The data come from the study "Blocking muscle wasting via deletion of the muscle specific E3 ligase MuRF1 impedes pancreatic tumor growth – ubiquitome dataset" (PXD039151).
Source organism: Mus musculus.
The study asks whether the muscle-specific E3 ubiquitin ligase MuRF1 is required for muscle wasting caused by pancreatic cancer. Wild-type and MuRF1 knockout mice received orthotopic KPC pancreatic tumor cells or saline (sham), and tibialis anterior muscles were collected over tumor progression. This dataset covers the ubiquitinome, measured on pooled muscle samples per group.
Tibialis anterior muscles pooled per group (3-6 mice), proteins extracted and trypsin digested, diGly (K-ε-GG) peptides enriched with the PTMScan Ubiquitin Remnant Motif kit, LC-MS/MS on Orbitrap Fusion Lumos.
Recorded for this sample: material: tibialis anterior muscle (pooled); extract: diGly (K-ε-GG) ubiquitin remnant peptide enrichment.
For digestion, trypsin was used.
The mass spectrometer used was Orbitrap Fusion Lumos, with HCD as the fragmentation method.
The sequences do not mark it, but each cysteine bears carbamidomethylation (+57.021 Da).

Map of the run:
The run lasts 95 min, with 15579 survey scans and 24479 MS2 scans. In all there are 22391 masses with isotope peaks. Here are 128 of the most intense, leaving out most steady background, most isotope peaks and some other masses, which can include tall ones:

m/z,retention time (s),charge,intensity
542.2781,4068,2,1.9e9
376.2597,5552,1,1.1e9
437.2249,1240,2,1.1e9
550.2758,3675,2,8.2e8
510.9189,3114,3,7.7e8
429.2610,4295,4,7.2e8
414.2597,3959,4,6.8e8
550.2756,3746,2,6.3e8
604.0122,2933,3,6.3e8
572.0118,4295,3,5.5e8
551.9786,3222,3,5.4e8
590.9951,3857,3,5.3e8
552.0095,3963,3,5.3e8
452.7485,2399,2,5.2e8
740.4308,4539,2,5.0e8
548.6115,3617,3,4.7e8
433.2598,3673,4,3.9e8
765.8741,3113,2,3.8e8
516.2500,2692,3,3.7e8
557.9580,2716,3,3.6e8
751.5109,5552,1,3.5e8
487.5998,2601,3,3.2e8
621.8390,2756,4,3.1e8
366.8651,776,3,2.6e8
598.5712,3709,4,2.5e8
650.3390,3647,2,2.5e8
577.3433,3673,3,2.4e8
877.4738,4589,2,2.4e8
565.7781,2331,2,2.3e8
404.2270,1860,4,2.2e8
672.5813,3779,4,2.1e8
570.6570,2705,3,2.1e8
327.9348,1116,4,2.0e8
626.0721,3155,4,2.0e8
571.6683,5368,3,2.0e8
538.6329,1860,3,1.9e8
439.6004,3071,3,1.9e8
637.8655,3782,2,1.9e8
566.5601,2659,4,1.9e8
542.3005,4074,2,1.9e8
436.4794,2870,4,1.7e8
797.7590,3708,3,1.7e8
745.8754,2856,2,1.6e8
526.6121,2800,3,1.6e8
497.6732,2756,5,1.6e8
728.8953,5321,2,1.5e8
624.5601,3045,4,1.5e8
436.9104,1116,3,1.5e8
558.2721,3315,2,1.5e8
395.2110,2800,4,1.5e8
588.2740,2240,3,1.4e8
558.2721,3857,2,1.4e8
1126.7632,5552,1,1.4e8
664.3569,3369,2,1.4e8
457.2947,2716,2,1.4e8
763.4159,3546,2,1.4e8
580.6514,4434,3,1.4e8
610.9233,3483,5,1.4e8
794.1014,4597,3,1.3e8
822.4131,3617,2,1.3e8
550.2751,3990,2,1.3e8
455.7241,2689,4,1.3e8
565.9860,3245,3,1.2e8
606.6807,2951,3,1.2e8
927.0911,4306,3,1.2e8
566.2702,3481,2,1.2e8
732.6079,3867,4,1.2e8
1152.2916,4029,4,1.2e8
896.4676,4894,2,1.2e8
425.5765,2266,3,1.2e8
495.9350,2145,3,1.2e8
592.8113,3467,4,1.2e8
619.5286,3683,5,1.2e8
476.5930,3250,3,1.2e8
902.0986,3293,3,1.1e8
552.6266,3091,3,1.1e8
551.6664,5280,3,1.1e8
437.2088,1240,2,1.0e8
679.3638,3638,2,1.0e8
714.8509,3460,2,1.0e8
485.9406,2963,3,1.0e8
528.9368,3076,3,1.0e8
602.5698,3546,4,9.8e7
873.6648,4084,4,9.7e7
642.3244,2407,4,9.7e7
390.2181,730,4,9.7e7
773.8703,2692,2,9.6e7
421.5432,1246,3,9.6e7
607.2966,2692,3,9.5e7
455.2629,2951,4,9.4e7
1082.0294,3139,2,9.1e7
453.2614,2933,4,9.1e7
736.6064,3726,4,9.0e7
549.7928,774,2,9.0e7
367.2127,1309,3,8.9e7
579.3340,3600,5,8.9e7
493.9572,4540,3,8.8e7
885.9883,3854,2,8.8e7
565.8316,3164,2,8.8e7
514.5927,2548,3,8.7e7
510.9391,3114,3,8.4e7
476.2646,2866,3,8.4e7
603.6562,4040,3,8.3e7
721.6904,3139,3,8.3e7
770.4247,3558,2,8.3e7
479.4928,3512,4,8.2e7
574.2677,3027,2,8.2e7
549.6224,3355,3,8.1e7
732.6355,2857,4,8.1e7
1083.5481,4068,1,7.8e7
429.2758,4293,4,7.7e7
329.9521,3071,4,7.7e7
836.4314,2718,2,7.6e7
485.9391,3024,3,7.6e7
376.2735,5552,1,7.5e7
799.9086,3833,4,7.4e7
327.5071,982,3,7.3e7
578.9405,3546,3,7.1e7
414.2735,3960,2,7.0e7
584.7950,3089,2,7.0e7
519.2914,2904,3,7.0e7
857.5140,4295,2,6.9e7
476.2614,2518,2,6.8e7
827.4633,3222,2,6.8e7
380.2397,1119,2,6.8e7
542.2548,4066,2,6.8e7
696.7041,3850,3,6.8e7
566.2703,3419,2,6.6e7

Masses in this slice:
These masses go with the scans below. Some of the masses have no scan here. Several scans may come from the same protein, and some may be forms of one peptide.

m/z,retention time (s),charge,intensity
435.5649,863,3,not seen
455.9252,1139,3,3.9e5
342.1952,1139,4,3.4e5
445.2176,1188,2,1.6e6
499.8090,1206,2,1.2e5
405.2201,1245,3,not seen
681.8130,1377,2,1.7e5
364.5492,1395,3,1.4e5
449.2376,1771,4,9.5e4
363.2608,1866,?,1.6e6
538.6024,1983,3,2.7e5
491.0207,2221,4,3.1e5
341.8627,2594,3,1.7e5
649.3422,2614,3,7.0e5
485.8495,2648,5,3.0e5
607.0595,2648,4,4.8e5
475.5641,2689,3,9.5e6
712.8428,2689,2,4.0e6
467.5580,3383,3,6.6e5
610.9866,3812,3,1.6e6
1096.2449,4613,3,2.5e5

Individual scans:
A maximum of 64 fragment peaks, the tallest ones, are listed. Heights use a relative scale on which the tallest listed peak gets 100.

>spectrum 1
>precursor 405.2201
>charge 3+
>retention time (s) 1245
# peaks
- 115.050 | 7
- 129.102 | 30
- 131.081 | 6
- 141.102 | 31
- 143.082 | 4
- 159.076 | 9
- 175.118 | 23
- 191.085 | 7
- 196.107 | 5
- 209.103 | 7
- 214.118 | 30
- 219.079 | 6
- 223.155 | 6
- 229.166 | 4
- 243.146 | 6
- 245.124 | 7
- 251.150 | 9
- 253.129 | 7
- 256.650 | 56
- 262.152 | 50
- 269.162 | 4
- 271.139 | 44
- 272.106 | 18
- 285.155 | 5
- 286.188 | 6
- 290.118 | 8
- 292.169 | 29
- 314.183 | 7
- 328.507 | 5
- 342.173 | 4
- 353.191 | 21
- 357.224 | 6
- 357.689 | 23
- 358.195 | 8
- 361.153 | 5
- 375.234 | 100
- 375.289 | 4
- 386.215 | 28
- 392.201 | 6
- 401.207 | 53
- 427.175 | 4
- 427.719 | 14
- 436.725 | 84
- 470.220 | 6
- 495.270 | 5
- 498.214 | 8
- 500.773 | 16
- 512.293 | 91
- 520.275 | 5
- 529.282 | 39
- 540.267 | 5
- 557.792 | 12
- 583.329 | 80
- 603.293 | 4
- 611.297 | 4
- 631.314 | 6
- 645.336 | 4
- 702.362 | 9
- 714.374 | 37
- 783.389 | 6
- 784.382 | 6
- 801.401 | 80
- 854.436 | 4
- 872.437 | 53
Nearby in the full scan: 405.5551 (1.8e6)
Best match: VK[GG]ASMAHISR 99%
From: Obscurin (Obscn, A2AAJ9)
Identified fragments: 131.08 (internal-AS-CO) | 159.08 (internal-AS) | 175.12 (y1) | 191.09 (internal-SM-CO) | 209.10 (internal-AH) | 219.08 (internal-SM) | 223.16 (internal-HI-CO) | 245.12 (y2-NH3) | 251.15 (internal-HI) | 256.65 (y4++) | 262.15 (y2) | 272.11 (internal-ASM-H2O) | 286.19 (internal-K[GG]A-CO) | 290.12 (internal-ASM) | 292.17 (y5++) | 314.18 (internal-K[GG]A) | 357.22 (y3-H2O) | 357.69 (y6++) | 361.15 (internal-ASMA) | 375.23 (y3) | 392.20 (y7-H2O++) | 401.21 (y7++) | 427.18 (internal-SMAH) | 427.72 (y8-H2O++) | 436.73 (y8++) | 495.27 (y4-NH3) | 512.29 (y4) | 520.28 (b9++) | 557.79 (y9++) | 583.33 (y5) | 631.31 (b5) | 702.36 (b6) | 714.37 (y6) | 783.39 (y7-H2O) | 784.38 (y7-NH3) | 801.40 (y7) | 854.44 (y8-H2O) | 872.44 (y8)

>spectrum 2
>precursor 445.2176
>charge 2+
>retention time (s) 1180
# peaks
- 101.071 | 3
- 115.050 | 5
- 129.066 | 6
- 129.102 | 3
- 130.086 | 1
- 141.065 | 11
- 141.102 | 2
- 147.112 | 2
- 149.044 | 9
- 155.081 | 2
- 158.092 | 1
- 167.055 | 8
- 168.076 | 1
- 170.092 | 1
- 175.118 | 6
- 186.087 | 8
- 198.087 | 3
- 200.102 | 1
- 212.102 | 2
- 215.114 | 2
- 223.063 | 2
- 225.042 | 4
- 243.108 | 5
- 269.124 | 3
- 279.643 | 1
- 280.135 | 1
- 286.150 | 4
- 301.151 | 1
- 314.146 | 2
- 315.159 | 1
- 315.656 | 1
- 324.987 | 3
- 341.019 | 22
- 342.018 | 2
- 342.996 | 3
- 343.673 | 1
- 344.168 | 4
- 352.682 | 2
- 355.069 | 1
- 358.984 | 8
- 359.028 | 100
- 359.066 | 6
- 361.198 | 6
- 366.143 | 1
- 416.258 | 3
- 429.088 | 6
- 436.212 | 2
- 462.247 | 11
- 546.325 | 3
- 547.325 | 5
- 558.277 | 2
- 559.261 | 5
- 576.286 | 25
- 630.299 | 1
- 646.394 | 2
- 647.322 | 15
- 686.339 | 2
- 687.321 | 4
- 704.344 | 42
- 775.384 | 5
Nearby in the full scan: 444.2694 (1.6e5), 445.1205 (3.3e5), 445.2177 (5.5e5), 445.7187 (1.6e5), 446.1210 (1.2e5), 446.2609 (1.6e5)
Best match: GGAGANTWR 99%
From: Cytochrome c oxidase subunit 6A2, mitochondrial (Cox6a2, P43023)
Identified fragments: 101.07 (internal-GA-CO) | 115.05 (b2) | 129.07 (internal-GA) | 158.09 (a3) | 168.08 (b3-H2O) | 175.12 (y1) | 186.09 (b3) | 200.10 (internal-AGA) | 215.11 (a4) | 243.11 (b4) | 279.64 (y4-H2O++) | 280.14 (y4-NH3++) | 286.15 (a5) | 314.15 (b5) | 315.16 (y5-H2O++) | 315.66 (y5-NH3++) | 343.67 (y6-H2O++) | 344.17 (y2-NH3) | 361.20 (y2) | 436.21 (precursor-H2O++) | 462.25 (y3) | 558.28 (y4-H2O) | 559.26 (y4-NH3) | 576.29 (y4) | 630.30 (y5-NH3) | 647.32 (y5) | 686.34 (y6-H2O) | 687.32 (y6-NH3) | 704.34 (y6) | 775.38 (y7)

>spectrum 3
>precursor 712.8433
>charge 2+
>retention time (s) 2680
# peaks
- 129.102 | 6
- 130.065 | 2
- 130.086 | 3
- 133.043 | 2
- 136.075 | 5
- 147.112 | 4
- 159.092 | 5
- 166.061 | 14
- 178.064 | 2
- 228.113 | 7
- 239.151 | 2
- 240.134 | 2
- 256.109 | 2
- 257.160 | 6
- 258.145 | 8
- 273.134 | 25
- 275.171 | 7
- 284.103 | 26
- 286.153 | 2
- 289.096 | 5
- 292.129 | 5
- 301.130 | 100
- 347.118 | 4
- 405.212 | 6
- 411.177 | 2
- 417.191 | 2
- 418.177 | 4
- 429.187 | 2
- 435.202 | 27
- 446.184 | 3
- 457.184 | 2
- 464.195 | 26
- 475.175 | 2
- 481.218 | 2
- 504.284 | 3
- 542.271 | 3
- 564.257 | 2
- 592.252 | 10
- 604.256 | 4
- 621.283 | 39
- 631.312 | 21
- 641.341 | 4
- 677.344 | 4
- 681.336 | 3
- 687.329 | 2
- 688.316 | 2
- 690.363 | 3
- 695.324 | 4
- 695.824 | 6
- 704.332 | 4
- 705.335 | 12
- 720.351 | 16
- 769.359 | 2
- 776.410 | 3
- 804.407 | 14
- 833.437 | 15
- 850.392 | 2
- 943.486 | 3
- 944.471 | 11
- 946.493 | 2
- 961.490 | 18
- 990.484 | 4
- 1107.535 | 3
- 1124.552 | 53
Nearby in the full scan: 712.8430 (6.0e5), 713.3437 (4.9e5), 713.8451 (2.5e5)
Best match: YHYQLVWCQK 99%
From: Beta-galactosidase (lacZ, P00722, Escherichia coli)
Identified fragments: 129.10 (y1-H2O) | 130.09 (y1-NH3) | 133.04 (imm C(cam)) | 136.08 (imm Y) | 147.11 (y1) | 159.09 (imm W) | 257.16 (y2-H2O) | 258.15 (y2-NH3) | 273.13 (a2) | 275.17 (y2) | 286.15 (internal-VW) | 289.10 (internal-CQ) | 292.13 (internal-YQ) | 301.13 (b2) | 347.12 (internal-WC) | 405.21 (internal-YQL) | 417.19 (y3-H2O) | 418.18 (y3-NH3) | 429.19 (internal-HYQ) | 435.20 (y3) | 446.18 (b3-H2O) | 464.20 (b3) | 475.18 (internal-WCQ) | 504.28 (internal-YQLV) | 542.27 (internal-HYQL) | 564.26 (a4) | 592.25 (b4) | 604.26 (y4-NH3) | 621.28 (y4) | 631.31 (y9++) | 677.34 (a5) | 687.33 (b5-H2O) | 688.32 (b5-NH3) | 704.33 (precursor-NH3++) | 705.34 (b5) | 720.35 (y5) | 776.41 (a6) | 804.41 (b6) | 833.44 (y6) | 944.47 (y7-NH3) | 961.49 (y7) | 990.48 (b7) | 1107.54 (y8-NH3) | 1124.55 (y8)

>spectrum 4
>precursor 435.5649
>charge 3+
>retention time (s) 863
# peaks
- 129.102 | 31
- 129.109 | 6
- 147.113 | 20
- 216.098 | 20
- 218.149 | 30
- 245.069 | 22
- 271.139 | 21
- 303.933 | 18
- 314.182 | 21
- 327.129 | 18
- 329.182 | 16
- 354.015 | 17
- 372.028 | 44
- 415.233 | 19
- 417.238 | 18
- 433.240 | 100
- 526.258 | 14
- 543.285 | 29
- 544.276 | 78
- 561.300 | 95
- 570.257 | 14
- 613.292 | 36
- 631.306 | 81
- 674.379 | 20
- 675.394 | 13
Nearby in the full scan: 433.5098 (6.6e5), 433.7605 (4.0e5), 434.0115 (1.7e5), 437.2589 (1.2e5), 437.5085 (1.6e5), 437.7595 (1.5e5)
Best match: AK[GG]TSEIQSQAK 99%
From: Apolipoprotein A-II (Apoa2, P09813)
Identified fragments: 129.10 (y1-H2O) | 147.11 (y1) | 216.10 (internal-QS) | 218.15 (y2) | 314.18 (b2) | 329.18 (y3-NH3) | 415.23 (b3) | 433.24 (y4) | 543.29 (y5-H2O) | 544.28 (b9++) | 561.30 (y5) | 613.29 (b5-H2O) | 631.31 (b5) | 674.38 (y6)

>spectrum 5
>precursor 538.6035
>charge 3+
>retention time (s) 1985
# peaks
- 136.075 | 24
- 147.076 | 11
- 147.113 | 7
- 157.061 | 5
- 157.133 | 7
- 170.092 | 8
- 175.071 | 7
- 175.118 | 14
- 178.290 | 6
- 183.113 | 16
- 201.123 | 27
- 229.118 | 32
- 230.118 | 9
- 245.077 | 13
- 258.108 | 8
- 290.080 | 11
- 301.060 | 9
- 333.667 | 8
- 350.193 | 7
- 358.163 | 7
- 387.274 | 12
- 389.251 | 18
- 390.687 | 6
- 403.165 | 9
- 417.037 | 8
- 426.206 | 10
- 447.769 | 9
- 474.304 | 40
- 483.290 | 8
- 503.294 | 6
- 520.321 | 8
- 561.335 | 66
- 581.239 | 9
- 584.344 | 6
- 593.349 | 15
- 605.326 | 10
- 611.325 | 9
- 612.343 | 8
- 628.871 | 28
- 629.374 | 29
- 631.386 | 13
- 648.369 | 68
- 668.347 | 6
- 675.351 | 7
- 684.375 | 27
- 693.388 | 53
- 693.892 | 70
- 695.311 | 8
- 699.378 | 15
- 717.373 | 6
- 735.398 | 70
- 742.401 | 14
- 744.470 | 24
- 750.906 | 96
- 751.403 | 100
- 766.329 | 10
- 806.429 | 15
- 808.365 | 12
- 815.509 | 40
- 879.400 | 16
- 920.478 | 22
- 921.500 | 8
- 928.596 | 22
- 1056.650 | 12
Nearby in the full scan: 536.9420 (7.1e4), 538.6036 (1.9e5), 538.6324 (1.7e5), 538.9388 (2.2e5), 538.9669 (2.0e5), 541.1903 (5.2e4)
Best match: YKCEIGGASSSSIVR 99%
From: Obscurin (Obscn, A2AAJ9)
Identified fragments: 136.08 (imm Y) | 175.12 (y1) | 387.27 (y3) | 403.17 (internal-CEI) | 474.30 (y4) | 561.34 (y5) | 581.24 (b4) | 648.37 (y6) | 735.40 (y7) | 806.43 (y8) | 808.37 (b7) | 879.40 (b8) | 920.48 (y10)

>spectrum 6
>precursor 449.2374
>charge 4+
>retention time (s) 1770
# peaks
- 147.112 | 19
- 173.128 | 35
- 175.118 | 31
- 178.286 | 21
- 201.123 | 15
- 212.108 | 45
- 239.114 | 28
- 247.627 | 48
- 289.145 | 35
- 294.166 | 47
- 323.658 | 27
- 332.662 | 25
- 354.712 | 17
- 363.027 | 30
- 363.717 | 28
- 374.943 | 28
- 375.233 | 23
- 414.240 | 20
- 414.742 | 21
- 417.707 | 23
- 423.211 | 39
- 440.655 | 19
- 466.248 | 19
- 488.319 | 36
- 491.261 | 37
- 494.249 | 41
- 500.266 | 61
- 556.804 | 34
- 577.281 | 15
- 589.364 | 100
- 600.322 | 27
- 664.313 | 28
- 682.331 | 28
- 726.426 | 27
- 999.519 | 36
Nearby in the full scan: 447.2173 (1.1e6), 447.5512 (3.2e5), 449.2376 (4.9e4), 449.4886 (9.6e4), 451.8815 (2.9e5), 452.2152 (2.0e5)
Best match: RHEATSLGDTHTLTVR 99%
From: Obscurin (Obscn, A2AAJ9)
Identified fragments: 173.13 (internal-SL-CO) | 175.12 (y1) | 201.12 (internal-SL) | 212.11 (b3++) | 239.11 (b4-NH3++) | 247.63 (b4++) | 289.15 (b5-H2O++) | 294.17 (b2) | 332.66 (b6-H2O++) | 354.71 (y6-H2O++) | 363.72 (y6++) | 375.23 (y3) | 414.24 (y7++) | 414.74 (y7++ isotope) | 417.71 (b8-H2O++) | 423.21 (b3) | 488.32 (y4) | 491.26 (y9-H2O++) | 494.25 (b4) | 500.27 (y9++) | 556.80 (y10++) | 577.28 (b5-H2O) | 589.36 (y5) | 600.32 (y11++) | 664.31 (b6-H2O) | 682.33 (b6) | 726.43 (y6) | 999.52 (y9)

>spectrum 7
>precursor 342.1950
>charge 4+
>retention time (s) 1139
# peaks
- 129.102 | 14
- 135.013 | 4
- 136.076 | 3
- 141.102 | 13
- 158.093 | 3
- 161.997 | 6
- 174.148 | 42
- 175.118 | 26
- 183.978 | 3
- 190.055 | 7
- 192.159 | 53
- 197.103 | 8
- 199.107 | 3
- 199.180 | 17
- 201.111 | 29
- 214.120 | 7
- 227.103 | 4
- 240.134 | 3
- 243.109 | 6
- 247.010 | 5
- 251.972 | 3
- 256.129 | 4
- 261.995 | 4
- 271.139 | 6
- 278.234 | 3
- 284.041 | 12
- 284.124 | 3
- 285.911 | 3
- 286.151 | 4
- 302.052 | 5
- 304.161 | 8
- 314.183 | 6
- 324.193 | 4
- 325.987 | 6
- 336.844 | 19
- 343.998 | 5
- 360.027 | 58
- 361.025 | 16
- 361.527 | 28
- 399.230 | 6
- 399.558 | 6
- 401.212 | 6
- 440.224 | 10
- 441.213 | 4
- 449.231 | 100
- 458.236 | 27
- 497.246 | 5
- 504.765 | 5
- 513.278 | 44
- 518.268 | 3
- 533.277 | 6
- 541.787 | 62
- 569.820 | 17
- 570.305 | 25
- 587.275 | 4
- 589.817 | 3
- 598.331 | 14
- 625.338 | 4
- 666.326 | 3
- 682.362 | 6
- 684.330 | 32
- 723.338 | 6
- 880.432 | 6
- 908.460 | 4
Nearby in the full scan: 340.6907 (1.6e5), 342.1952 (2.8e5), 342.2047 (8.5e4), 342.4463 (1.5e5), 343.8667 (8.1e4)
Best match: ILK[GG]GRPEGPER 99%
From: Obscurin (Obscn, A2AAJ9)
Identified fragments: 158.09 (y1-NH3) | 175.12 (y1) | 199.18 (a2) | 201.11 (y3++) | 284.12 (internal-PEG) | 286.15 (y2-H2O) | 304.16 (y2) | 401.21 (y3) | 440.22 (y4-H2O) | 441.21 (y4-NH3) | 449.23 (y8++) | 458.24 (y4) | 570.31 (y9++) | 587.28 (y5) | 666.33 (y6-H2O) | 684.33 (y6) | 880.43 (y8-NH3)

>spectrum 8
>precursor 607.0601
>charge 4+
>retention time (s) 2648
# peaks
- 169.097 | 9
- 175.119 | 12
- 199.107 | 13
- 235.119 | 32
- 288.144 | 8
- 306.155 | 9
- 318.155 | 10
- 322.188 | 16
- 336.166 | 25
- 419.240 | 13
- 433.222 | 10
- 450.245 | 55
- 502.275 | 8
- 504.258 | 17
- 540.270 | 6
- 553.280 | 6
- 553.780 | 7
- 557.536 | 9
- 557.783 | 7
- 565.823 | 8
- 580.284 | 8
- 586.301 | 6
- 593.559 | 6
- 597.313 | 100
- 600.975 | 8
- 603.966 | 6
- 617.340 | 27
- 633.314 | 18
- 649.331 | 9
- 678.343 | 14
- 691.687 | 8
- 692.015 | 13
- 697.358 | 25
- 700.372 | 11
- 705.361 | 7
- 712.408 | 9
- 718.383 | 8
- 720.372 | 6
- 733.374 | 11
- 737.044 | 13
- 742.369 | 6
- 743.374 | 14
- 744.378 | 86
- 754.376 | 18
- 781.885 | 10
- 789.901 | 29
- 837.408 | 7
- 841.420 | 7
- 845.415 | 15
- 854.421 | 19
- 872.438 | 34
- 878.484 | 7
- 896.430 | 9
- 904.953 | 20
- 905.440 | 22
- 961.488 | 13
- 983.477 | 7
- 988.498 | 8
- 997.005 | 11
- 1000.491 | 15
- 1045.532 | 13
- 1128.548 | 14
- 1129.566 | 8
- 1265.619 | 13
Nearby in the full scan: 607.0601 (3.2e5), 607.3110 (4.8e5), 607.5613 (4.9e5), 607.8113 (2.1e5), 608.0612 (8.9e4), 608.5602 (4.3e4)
Best match: TPHPALTEAK[GG]HQQQFFQFR 99%
From: Beta-galactosidase (lacZ, P00722, Escherichia coli)
Identified fragments: 169.10 (internal-PA) | 175.12 (y1) | 199.11 (b2) | 235.12 (internal-PH) | 306.16 (internal-HPA) | 318.16 (b3-H2O) | 322.19 (y2) | 336.17 (b3) | 419.24 (internal-HPAL) | 433.22 (b4) | 450.25 (y3) | 504.26 (b5) | 557.54 (y17++++) | 557.78 (y17++++ isotope) | 580.28 (y4-NH3) | 597.31 (y4) | 617.34 (b6) | 633.31 (y9++) | 649.33 (b11++) | 697.36 (y16+++) | 700.37 (b7-H2O) | 718.38 (b7) | 744.38 (y5) | 754.38 (y10++) | 789.90 (y11++) | 841.42 (b14++) | 845.42 (y12-H2O++) | 854.42 (y12++) | 872.44 (y6) | 896.43 (y13-NH3++) | 904.95 (y13++) | 961.49 (y14++) | 983.48 (y7-NH3) | 988.50 (b16++) | 997.01 (y15++) | 1000.49 (y7) | 1045.53 (y16++) | 1128.55 (y8) | 1265.62 (y9)

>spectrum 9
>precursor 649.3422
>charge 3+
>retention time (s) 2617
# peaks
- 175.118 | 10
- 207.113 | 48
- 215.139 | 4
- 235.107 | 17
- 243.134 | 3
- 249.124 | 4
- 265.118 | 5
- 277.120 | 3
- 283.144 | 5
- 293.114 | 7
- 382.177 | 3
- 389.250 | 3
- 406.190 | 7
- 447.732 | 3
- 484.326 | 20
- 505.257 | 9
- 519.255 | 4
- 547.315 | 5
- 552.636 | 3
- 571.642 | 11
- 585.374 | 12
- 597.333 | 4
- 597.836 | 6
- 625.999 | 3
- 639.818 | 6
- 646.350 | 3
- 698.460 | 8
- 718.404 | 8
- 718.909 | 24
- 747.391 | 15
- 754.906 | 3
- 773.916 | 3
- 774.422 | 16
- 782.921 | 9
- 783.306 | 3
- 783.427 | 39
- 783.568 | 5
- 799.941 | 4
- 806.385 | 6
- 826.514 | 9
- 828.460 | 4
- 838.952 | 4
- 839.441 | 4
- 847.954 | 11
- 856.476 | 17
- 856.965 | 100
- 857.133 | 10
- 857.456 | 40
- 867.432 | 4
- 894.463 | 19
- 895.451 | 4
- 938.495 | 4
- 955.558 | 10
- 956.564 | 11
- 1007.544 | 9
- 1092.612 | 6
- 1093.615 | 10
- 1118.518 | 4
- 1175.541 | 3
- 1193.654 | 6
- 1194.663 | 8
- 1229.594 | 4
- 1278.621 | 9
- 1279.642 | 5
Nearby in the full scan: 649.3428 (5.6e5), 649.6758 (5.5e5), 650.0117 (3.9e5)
Best match: AYFEK[GG]THEQLTPLVR 99%
From: Apolipoprotein A-II (Apoa2, P09813)
Identified fragments: 175.12 (y1) | 207.11 (a2) | 235.11 (b2) | 382.18 (b3) | 484.33 (y4) | 519.26 (internal-FEK[GG]) | 585.37 (y5) | 597.33 (y10++) | 597.84 (y10++ isotope) | 698.46 (y6) | 718.40 (y11++) | 773.92 (y12-H2O++) | 774.42 (y12-NH3++) | 782.92 (y12++) | 826.51 (y7) | 847.95 (y13-NH3++) | 856.48 (y13++) | 955.56 (y8) | 956.56 (y8 isotope) | 1092.61 (y9) | 1193.65 (y10) | 1194.66 (y10 isotope)

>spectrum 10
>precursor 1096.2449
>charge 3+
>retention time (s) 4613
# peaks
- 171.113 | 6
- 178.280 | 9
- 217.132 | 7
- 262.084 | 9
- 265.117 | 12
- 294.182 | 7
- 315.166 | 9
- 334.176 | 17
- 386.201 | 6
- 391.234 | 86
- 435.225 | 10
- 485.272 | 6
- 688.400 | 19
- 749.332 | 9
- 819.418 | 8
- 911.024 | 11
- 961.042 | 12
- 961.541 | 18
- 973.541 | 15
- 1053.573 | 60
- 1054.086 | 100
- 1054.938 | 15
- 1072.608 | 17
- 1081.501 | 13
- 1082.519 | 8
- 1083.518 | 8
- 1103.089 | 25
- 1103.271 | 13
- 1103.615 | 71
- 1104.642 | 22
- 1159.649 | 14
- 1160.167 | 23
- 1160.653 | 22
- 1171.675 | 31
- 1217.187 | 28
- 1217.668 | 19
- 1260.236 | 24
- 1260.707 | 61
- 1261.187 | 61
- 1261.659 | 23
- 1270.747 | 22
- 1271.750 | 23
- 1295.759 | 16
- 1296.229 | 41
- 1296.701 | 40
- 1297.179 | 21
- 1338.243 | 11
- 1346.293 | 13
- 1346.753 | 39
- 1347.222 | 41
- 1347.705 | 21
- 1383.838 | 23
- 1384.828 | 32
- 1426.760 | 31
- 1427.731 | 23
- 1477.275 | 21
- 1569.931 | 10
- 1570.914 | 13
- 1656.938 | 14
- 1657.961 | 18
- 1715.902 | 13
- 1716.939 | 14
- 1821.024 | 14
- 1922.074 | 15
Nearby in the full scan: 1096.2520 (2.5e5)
Best match: unknown

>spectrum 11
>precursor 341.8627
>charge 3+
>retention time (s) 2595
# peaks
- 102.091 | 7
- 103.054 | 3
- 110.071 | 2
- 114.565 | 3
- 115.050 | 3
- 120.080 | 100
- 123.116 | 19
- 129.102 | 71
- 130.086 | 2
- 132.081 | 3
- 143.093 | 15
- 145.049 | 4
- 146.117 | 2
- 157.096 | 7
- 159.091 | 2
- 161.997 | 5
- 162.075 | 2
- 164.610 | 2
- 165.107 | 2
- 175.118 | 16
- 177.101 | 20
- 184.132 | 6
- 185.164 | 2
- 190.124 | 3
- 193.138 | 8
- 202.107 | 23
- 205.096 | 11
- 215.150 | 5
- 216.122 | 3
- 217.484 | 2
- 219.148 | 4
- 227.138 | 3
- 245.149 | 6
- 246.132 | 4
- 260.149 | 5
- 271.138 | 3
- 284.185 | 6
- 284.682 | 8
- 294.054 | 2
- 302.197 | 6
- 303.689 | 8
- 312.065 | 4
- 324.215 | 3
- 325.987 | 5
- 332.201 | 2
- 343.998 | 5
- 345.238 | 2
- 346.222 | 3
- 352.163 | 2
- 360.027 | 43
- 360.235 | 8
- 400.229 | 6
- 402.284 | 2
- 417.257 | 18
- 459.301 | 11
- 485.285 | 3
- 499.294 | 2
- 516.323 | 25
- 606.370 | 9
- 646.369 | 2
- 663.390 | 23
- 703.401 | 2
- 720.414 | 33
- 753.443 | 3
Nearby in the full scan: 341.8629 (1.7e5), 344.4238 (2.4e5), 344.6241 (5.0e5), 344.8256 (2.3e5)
Best match: GVFGFVK[GG]R 99%
From: Obscurin (Obscn, A2AAJ9)
Identified fragments: 120.08 (imm F) | 129.10 (a2) | 157.10 (b2) | 175.12 (y1) | 177.10 (internal-FG-CO) | 205.10 (internal-FG) | 332.20 (y4++) | 352.16 (internal-FGF) | 400.23 (y2-NH3) | 417.26 (y2) | 499.29 (y3-NH3) | 516.32 (y3) | 646.37 (y4-NH3) | 663.39 (y4) | 720.41 (y5)

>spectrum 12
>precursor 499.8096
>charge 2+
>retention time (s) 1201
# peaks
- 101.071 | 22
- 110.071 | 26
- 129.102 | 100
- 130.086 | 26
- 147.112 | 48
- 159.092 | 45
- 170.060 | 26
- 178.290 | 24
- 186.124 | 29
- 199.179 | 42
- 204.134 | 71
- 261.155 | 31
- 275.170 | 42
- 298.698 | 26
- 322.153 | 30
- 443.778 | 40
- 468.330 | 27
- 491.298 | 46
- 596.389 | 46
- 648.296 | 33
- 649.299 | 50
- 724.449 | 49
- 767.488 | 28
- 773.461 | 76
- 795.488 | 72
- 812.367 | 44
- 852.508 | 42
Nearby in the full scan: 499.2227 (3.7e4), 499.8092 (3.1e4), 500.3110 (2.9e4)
Best match: RLVVQQAGK 99%
From: Obscurin (Obscn, A2AAJ9)
Identified fragments: 101.07 (imm Q) | 129.10 (y1-H2O) | 130.09 (y1-NH3) | 147.11 (y1) | 186.12 (y2-H2O) | 204.13 (y2) | 275.17 (y3) | 298.70 (b5++) | 468.33 (b4) | 491.30 (precursor-NH3++) | 596.39 (b5) | 724.45 (b6) | 767.49 (a7) | 795.49 (b7) | 852.51 (b8)

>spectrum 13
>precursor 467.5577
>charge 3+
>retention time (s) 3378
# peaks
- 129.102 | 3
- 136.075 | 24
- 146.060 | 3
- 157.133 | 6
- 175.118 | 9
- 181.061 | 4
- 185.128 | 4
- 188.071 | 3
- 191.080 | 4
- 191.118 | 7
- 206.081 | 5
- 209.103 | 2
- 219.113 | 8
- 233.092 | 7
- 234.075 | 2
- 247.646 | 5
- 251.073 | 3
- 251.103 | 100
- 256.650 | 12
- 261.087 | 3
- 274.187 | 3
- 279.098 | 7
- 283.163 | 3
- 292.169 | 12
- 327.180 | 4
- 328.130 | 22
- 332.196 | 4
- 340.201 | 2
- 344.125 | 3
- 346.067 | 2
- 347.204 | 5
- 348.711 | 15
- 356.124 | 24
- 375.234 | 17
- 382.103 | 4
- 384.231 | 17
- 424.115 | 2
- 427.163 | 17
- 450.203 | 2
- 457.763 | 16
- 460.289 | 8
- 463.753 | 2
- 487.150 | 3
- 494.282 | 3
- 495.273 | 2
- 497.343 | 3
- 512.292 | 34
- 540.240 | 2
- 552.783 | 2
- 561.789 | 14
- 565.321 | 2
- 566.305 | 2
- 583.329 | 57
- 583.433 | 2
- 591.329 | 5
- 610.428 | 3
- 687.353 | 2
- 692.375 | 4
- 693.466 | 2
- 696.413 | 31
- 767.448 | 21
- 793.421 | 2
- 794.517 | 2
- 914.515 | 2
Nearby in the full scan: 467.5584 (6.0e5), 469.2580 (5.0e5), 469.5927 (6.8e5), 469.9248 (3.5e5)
Best match: unknown

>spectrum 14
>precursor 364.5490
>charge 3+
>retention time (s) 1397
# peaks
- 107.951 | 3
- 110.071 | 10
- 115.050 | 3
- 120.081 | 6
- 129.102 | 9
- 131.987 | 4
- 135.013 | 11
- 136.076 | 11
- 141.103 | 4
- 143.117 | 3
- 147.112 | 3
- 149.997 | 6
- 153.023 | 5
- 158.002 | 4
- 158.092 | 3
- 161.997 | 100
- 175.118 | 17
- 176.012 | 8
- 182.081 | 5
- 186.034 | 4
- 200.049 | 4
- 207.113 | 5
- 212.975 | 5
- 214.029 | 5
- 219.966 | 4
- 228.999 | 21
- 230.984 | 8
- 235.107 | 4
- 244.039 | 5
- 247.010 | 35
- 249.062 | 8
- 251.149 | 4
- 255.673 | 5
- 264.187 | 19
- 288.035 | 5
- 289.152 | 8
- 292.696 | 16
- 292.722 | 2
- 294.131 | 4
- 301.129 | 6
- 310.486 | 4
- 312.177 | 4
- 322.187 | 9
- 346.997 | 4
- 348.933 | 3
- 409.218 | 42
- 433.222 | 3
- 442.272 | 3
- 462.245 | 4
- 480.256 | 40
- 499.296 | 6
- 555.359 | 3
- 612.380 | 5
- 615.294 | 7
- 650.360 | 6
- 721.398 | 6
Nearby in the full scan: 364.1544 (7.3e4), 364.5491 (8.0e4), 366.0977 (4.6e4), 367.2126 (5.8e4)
Best match: KK[GG]AGLASFR 70%; else K[GG]KAGLASFR 30%
Same sequence; the site is what is uncertain.
From: Obscurin (Obscn, A2AAJ9)
Identified fragments, taking the likeliest candidate: 120.08 (imm F) | 158.09 (y1-NH3) | 175.12 (y1) | 322.19 (y2) | 409.22 (y3) | 442.27 (b3) | 462.25 (y4-H2O) | 480.26 (y4) | 499.30 (b4) | 612.38 (b5) | 650.36 (y6) | 721.40 (y7)

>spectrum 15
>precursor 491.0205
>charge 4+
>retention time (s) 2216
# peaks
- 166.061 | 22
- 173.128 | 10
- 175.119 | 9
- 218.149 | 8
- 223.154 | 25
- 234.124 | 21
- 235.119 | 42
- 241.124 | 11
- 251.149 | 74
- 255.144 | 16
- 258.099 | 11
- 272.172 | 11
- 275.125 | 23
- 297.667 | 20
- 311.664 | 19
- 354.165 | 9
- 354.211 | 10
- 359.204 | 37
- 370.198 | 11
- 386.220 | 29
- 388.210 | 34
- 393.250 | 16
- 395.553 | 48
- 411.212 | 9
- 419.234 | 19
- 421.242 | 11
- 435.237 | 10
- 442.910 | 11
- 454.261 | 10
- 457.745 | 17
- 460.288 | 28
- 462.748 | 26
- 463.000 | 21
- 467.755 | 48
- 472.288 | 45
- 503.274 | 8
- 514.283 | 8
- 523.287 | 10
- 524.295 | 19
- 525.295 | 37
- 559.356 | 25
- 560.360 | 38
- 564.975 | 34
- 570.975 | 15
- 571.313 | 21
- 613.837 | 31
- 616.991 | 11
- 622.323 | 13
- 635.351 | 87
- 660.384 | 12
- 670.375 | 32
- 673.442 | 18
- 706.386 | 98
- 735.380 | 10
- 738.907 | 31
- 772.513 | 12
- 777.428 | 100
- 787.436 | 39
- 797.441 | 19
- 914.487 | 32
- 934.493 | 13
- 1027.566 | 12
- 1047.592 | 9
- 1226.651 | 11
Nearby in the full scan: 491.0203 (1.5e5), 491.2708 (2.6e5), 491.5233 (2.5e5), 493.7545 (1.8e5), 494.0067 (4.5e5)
Best match: LHHPHLAQLHAAYLSPR 99%
From: Obscurin (Obscn, A2AAJ9)
Identified fragments: 175.12 (y1) | 223.15 (a2) | 235.12 (internal-HP) | 251.15 (b2) | 255.14 (y2-NH3) | 272.17 (y2) | 275.13 (internal-HH) | 311.66 (b5++) | 359.20 (y3) | 370.20 (b3-H2O) | 388.21 (b3) | 395.55 (b10+++) | 419.23 (b11+++) | 442.91 (b12+++) | 457.75 (y8++) | 462.75 (y16++++) | 463.00 (y16++++ isotope) | 467.76 (b8++) | 472.29 (y4) | 514.28 (y9++) | 524.30 (b9++) | 525.30 (y14+++) | 570.98 (y15+++) | 571.31 (y15+++ isotope) | 613.84 (y11++) | 622.32 (b5) | 635.35 (y5) | 660.38 (internal-PHLAQL) | 670.38 (y12++) | 706.39 (y6) | 738.91 (y13++) | 777.43 (y7) | 787.44 (y14++) | 914.49 (y8) | 934.49 (b8) | 1027.57 (y9) | 1047.59 (b9) | 1226.65 (y11)

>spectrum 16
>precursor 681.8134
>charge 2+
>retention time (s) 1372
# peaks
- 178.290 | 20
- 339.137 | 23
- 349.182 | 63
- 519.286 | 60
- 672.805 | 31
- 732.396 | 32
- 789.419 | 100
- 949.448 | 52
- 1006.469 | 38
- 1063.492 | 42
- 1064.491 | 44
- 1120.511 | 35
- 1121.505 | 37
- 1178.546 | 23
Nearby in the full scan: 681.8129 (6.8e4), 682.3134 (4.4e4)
Best match: GGAGGGGCGGGVGISSR 99%
From: Zinc finger protein 654 (Znf654, Q9DAU9)
Identified fragments: 339.14 (b6-H2O) | 349.18 (y3) | 519.29 (y5) | 672.81 (precursor-H2O++) | 732.40 (y8) | 789.42 (y9) | 949.45 (y10) | 1006.47 (y11) | 1063.49 (y12) | 1064.49 (y12 isotope) | 1120.51 (y13) | 1121.51 (y13 isotope)

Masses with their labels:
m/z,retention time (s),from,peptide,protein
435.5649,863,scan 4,AK[GG]TSEIQSQAK,Apoa2
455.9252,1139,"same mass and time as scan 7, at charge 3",ILK[GG]GRPEGPER,Obscn
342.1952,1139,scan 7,ILK[GG]GRPEGPER,Obscn
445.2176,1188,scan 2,GGAGANTWR,Cox6a2
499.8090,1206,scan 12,RLVVQQAGK,Obscn
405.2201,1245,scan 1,VK[GG]ASMAHISR,Obscn
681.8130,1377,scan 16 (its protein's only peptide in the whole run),GGAGGGGCGGGVGISSR,Znf654 (rests on one peptide)
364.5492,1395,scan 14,KK[GG]AGLASFR (site uncertain),Obscn
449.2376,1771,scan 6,RHEATSLGDTHTLTVR,Obscn
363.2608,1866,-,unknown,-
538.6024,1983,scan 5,YKCEIGGASSSSIVR,Obscn
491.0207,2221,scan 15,LHHPHLAQLHAAYLSPR,Obscn
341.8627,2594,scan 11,GVFGFVK[GG]R,Obscn
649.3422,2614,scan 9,AYFEK[GG]THEQLTPLVR,Apoa2
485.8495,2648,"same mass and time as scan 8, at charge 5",TPHPALTEAK[GG]HQQQFFQFR,lacZ
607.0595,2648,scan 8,TPHPALTEAK[GG]HQQQFFQFR,lacZ
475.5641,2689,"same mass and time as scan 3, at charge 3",YHYQLVWCQK,lacZ
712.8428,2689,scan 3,YHYQLVWCQK,lacZ
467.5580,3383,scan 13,unknown,-
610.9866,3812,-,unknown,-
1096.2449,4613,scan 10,unknown,-

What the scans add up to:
- Scans 1, 5, 6, 7, 11, 12, 14 and 15: 8 peptides of Obscurin (Obscn, A2AAJ9). These scans cover residues 919-927, 2197-2212, 3597-3611, 7425-7432, 8341-8361, 8367-8375 and 8641-8657 of its 8886 residues.
- Scans 3 and 8: 2 peptides of Beta-galactosidase (lacZ, P00722, Escherichia coli). These scans cover residues 613-631 and 1015-1024 of its 1024 residues.
- Scans 4 and 9: 2 peptides of Apolipoprotein A-II (Apoa2, P09813). These scans cover residues 52-77 of its 102 residues.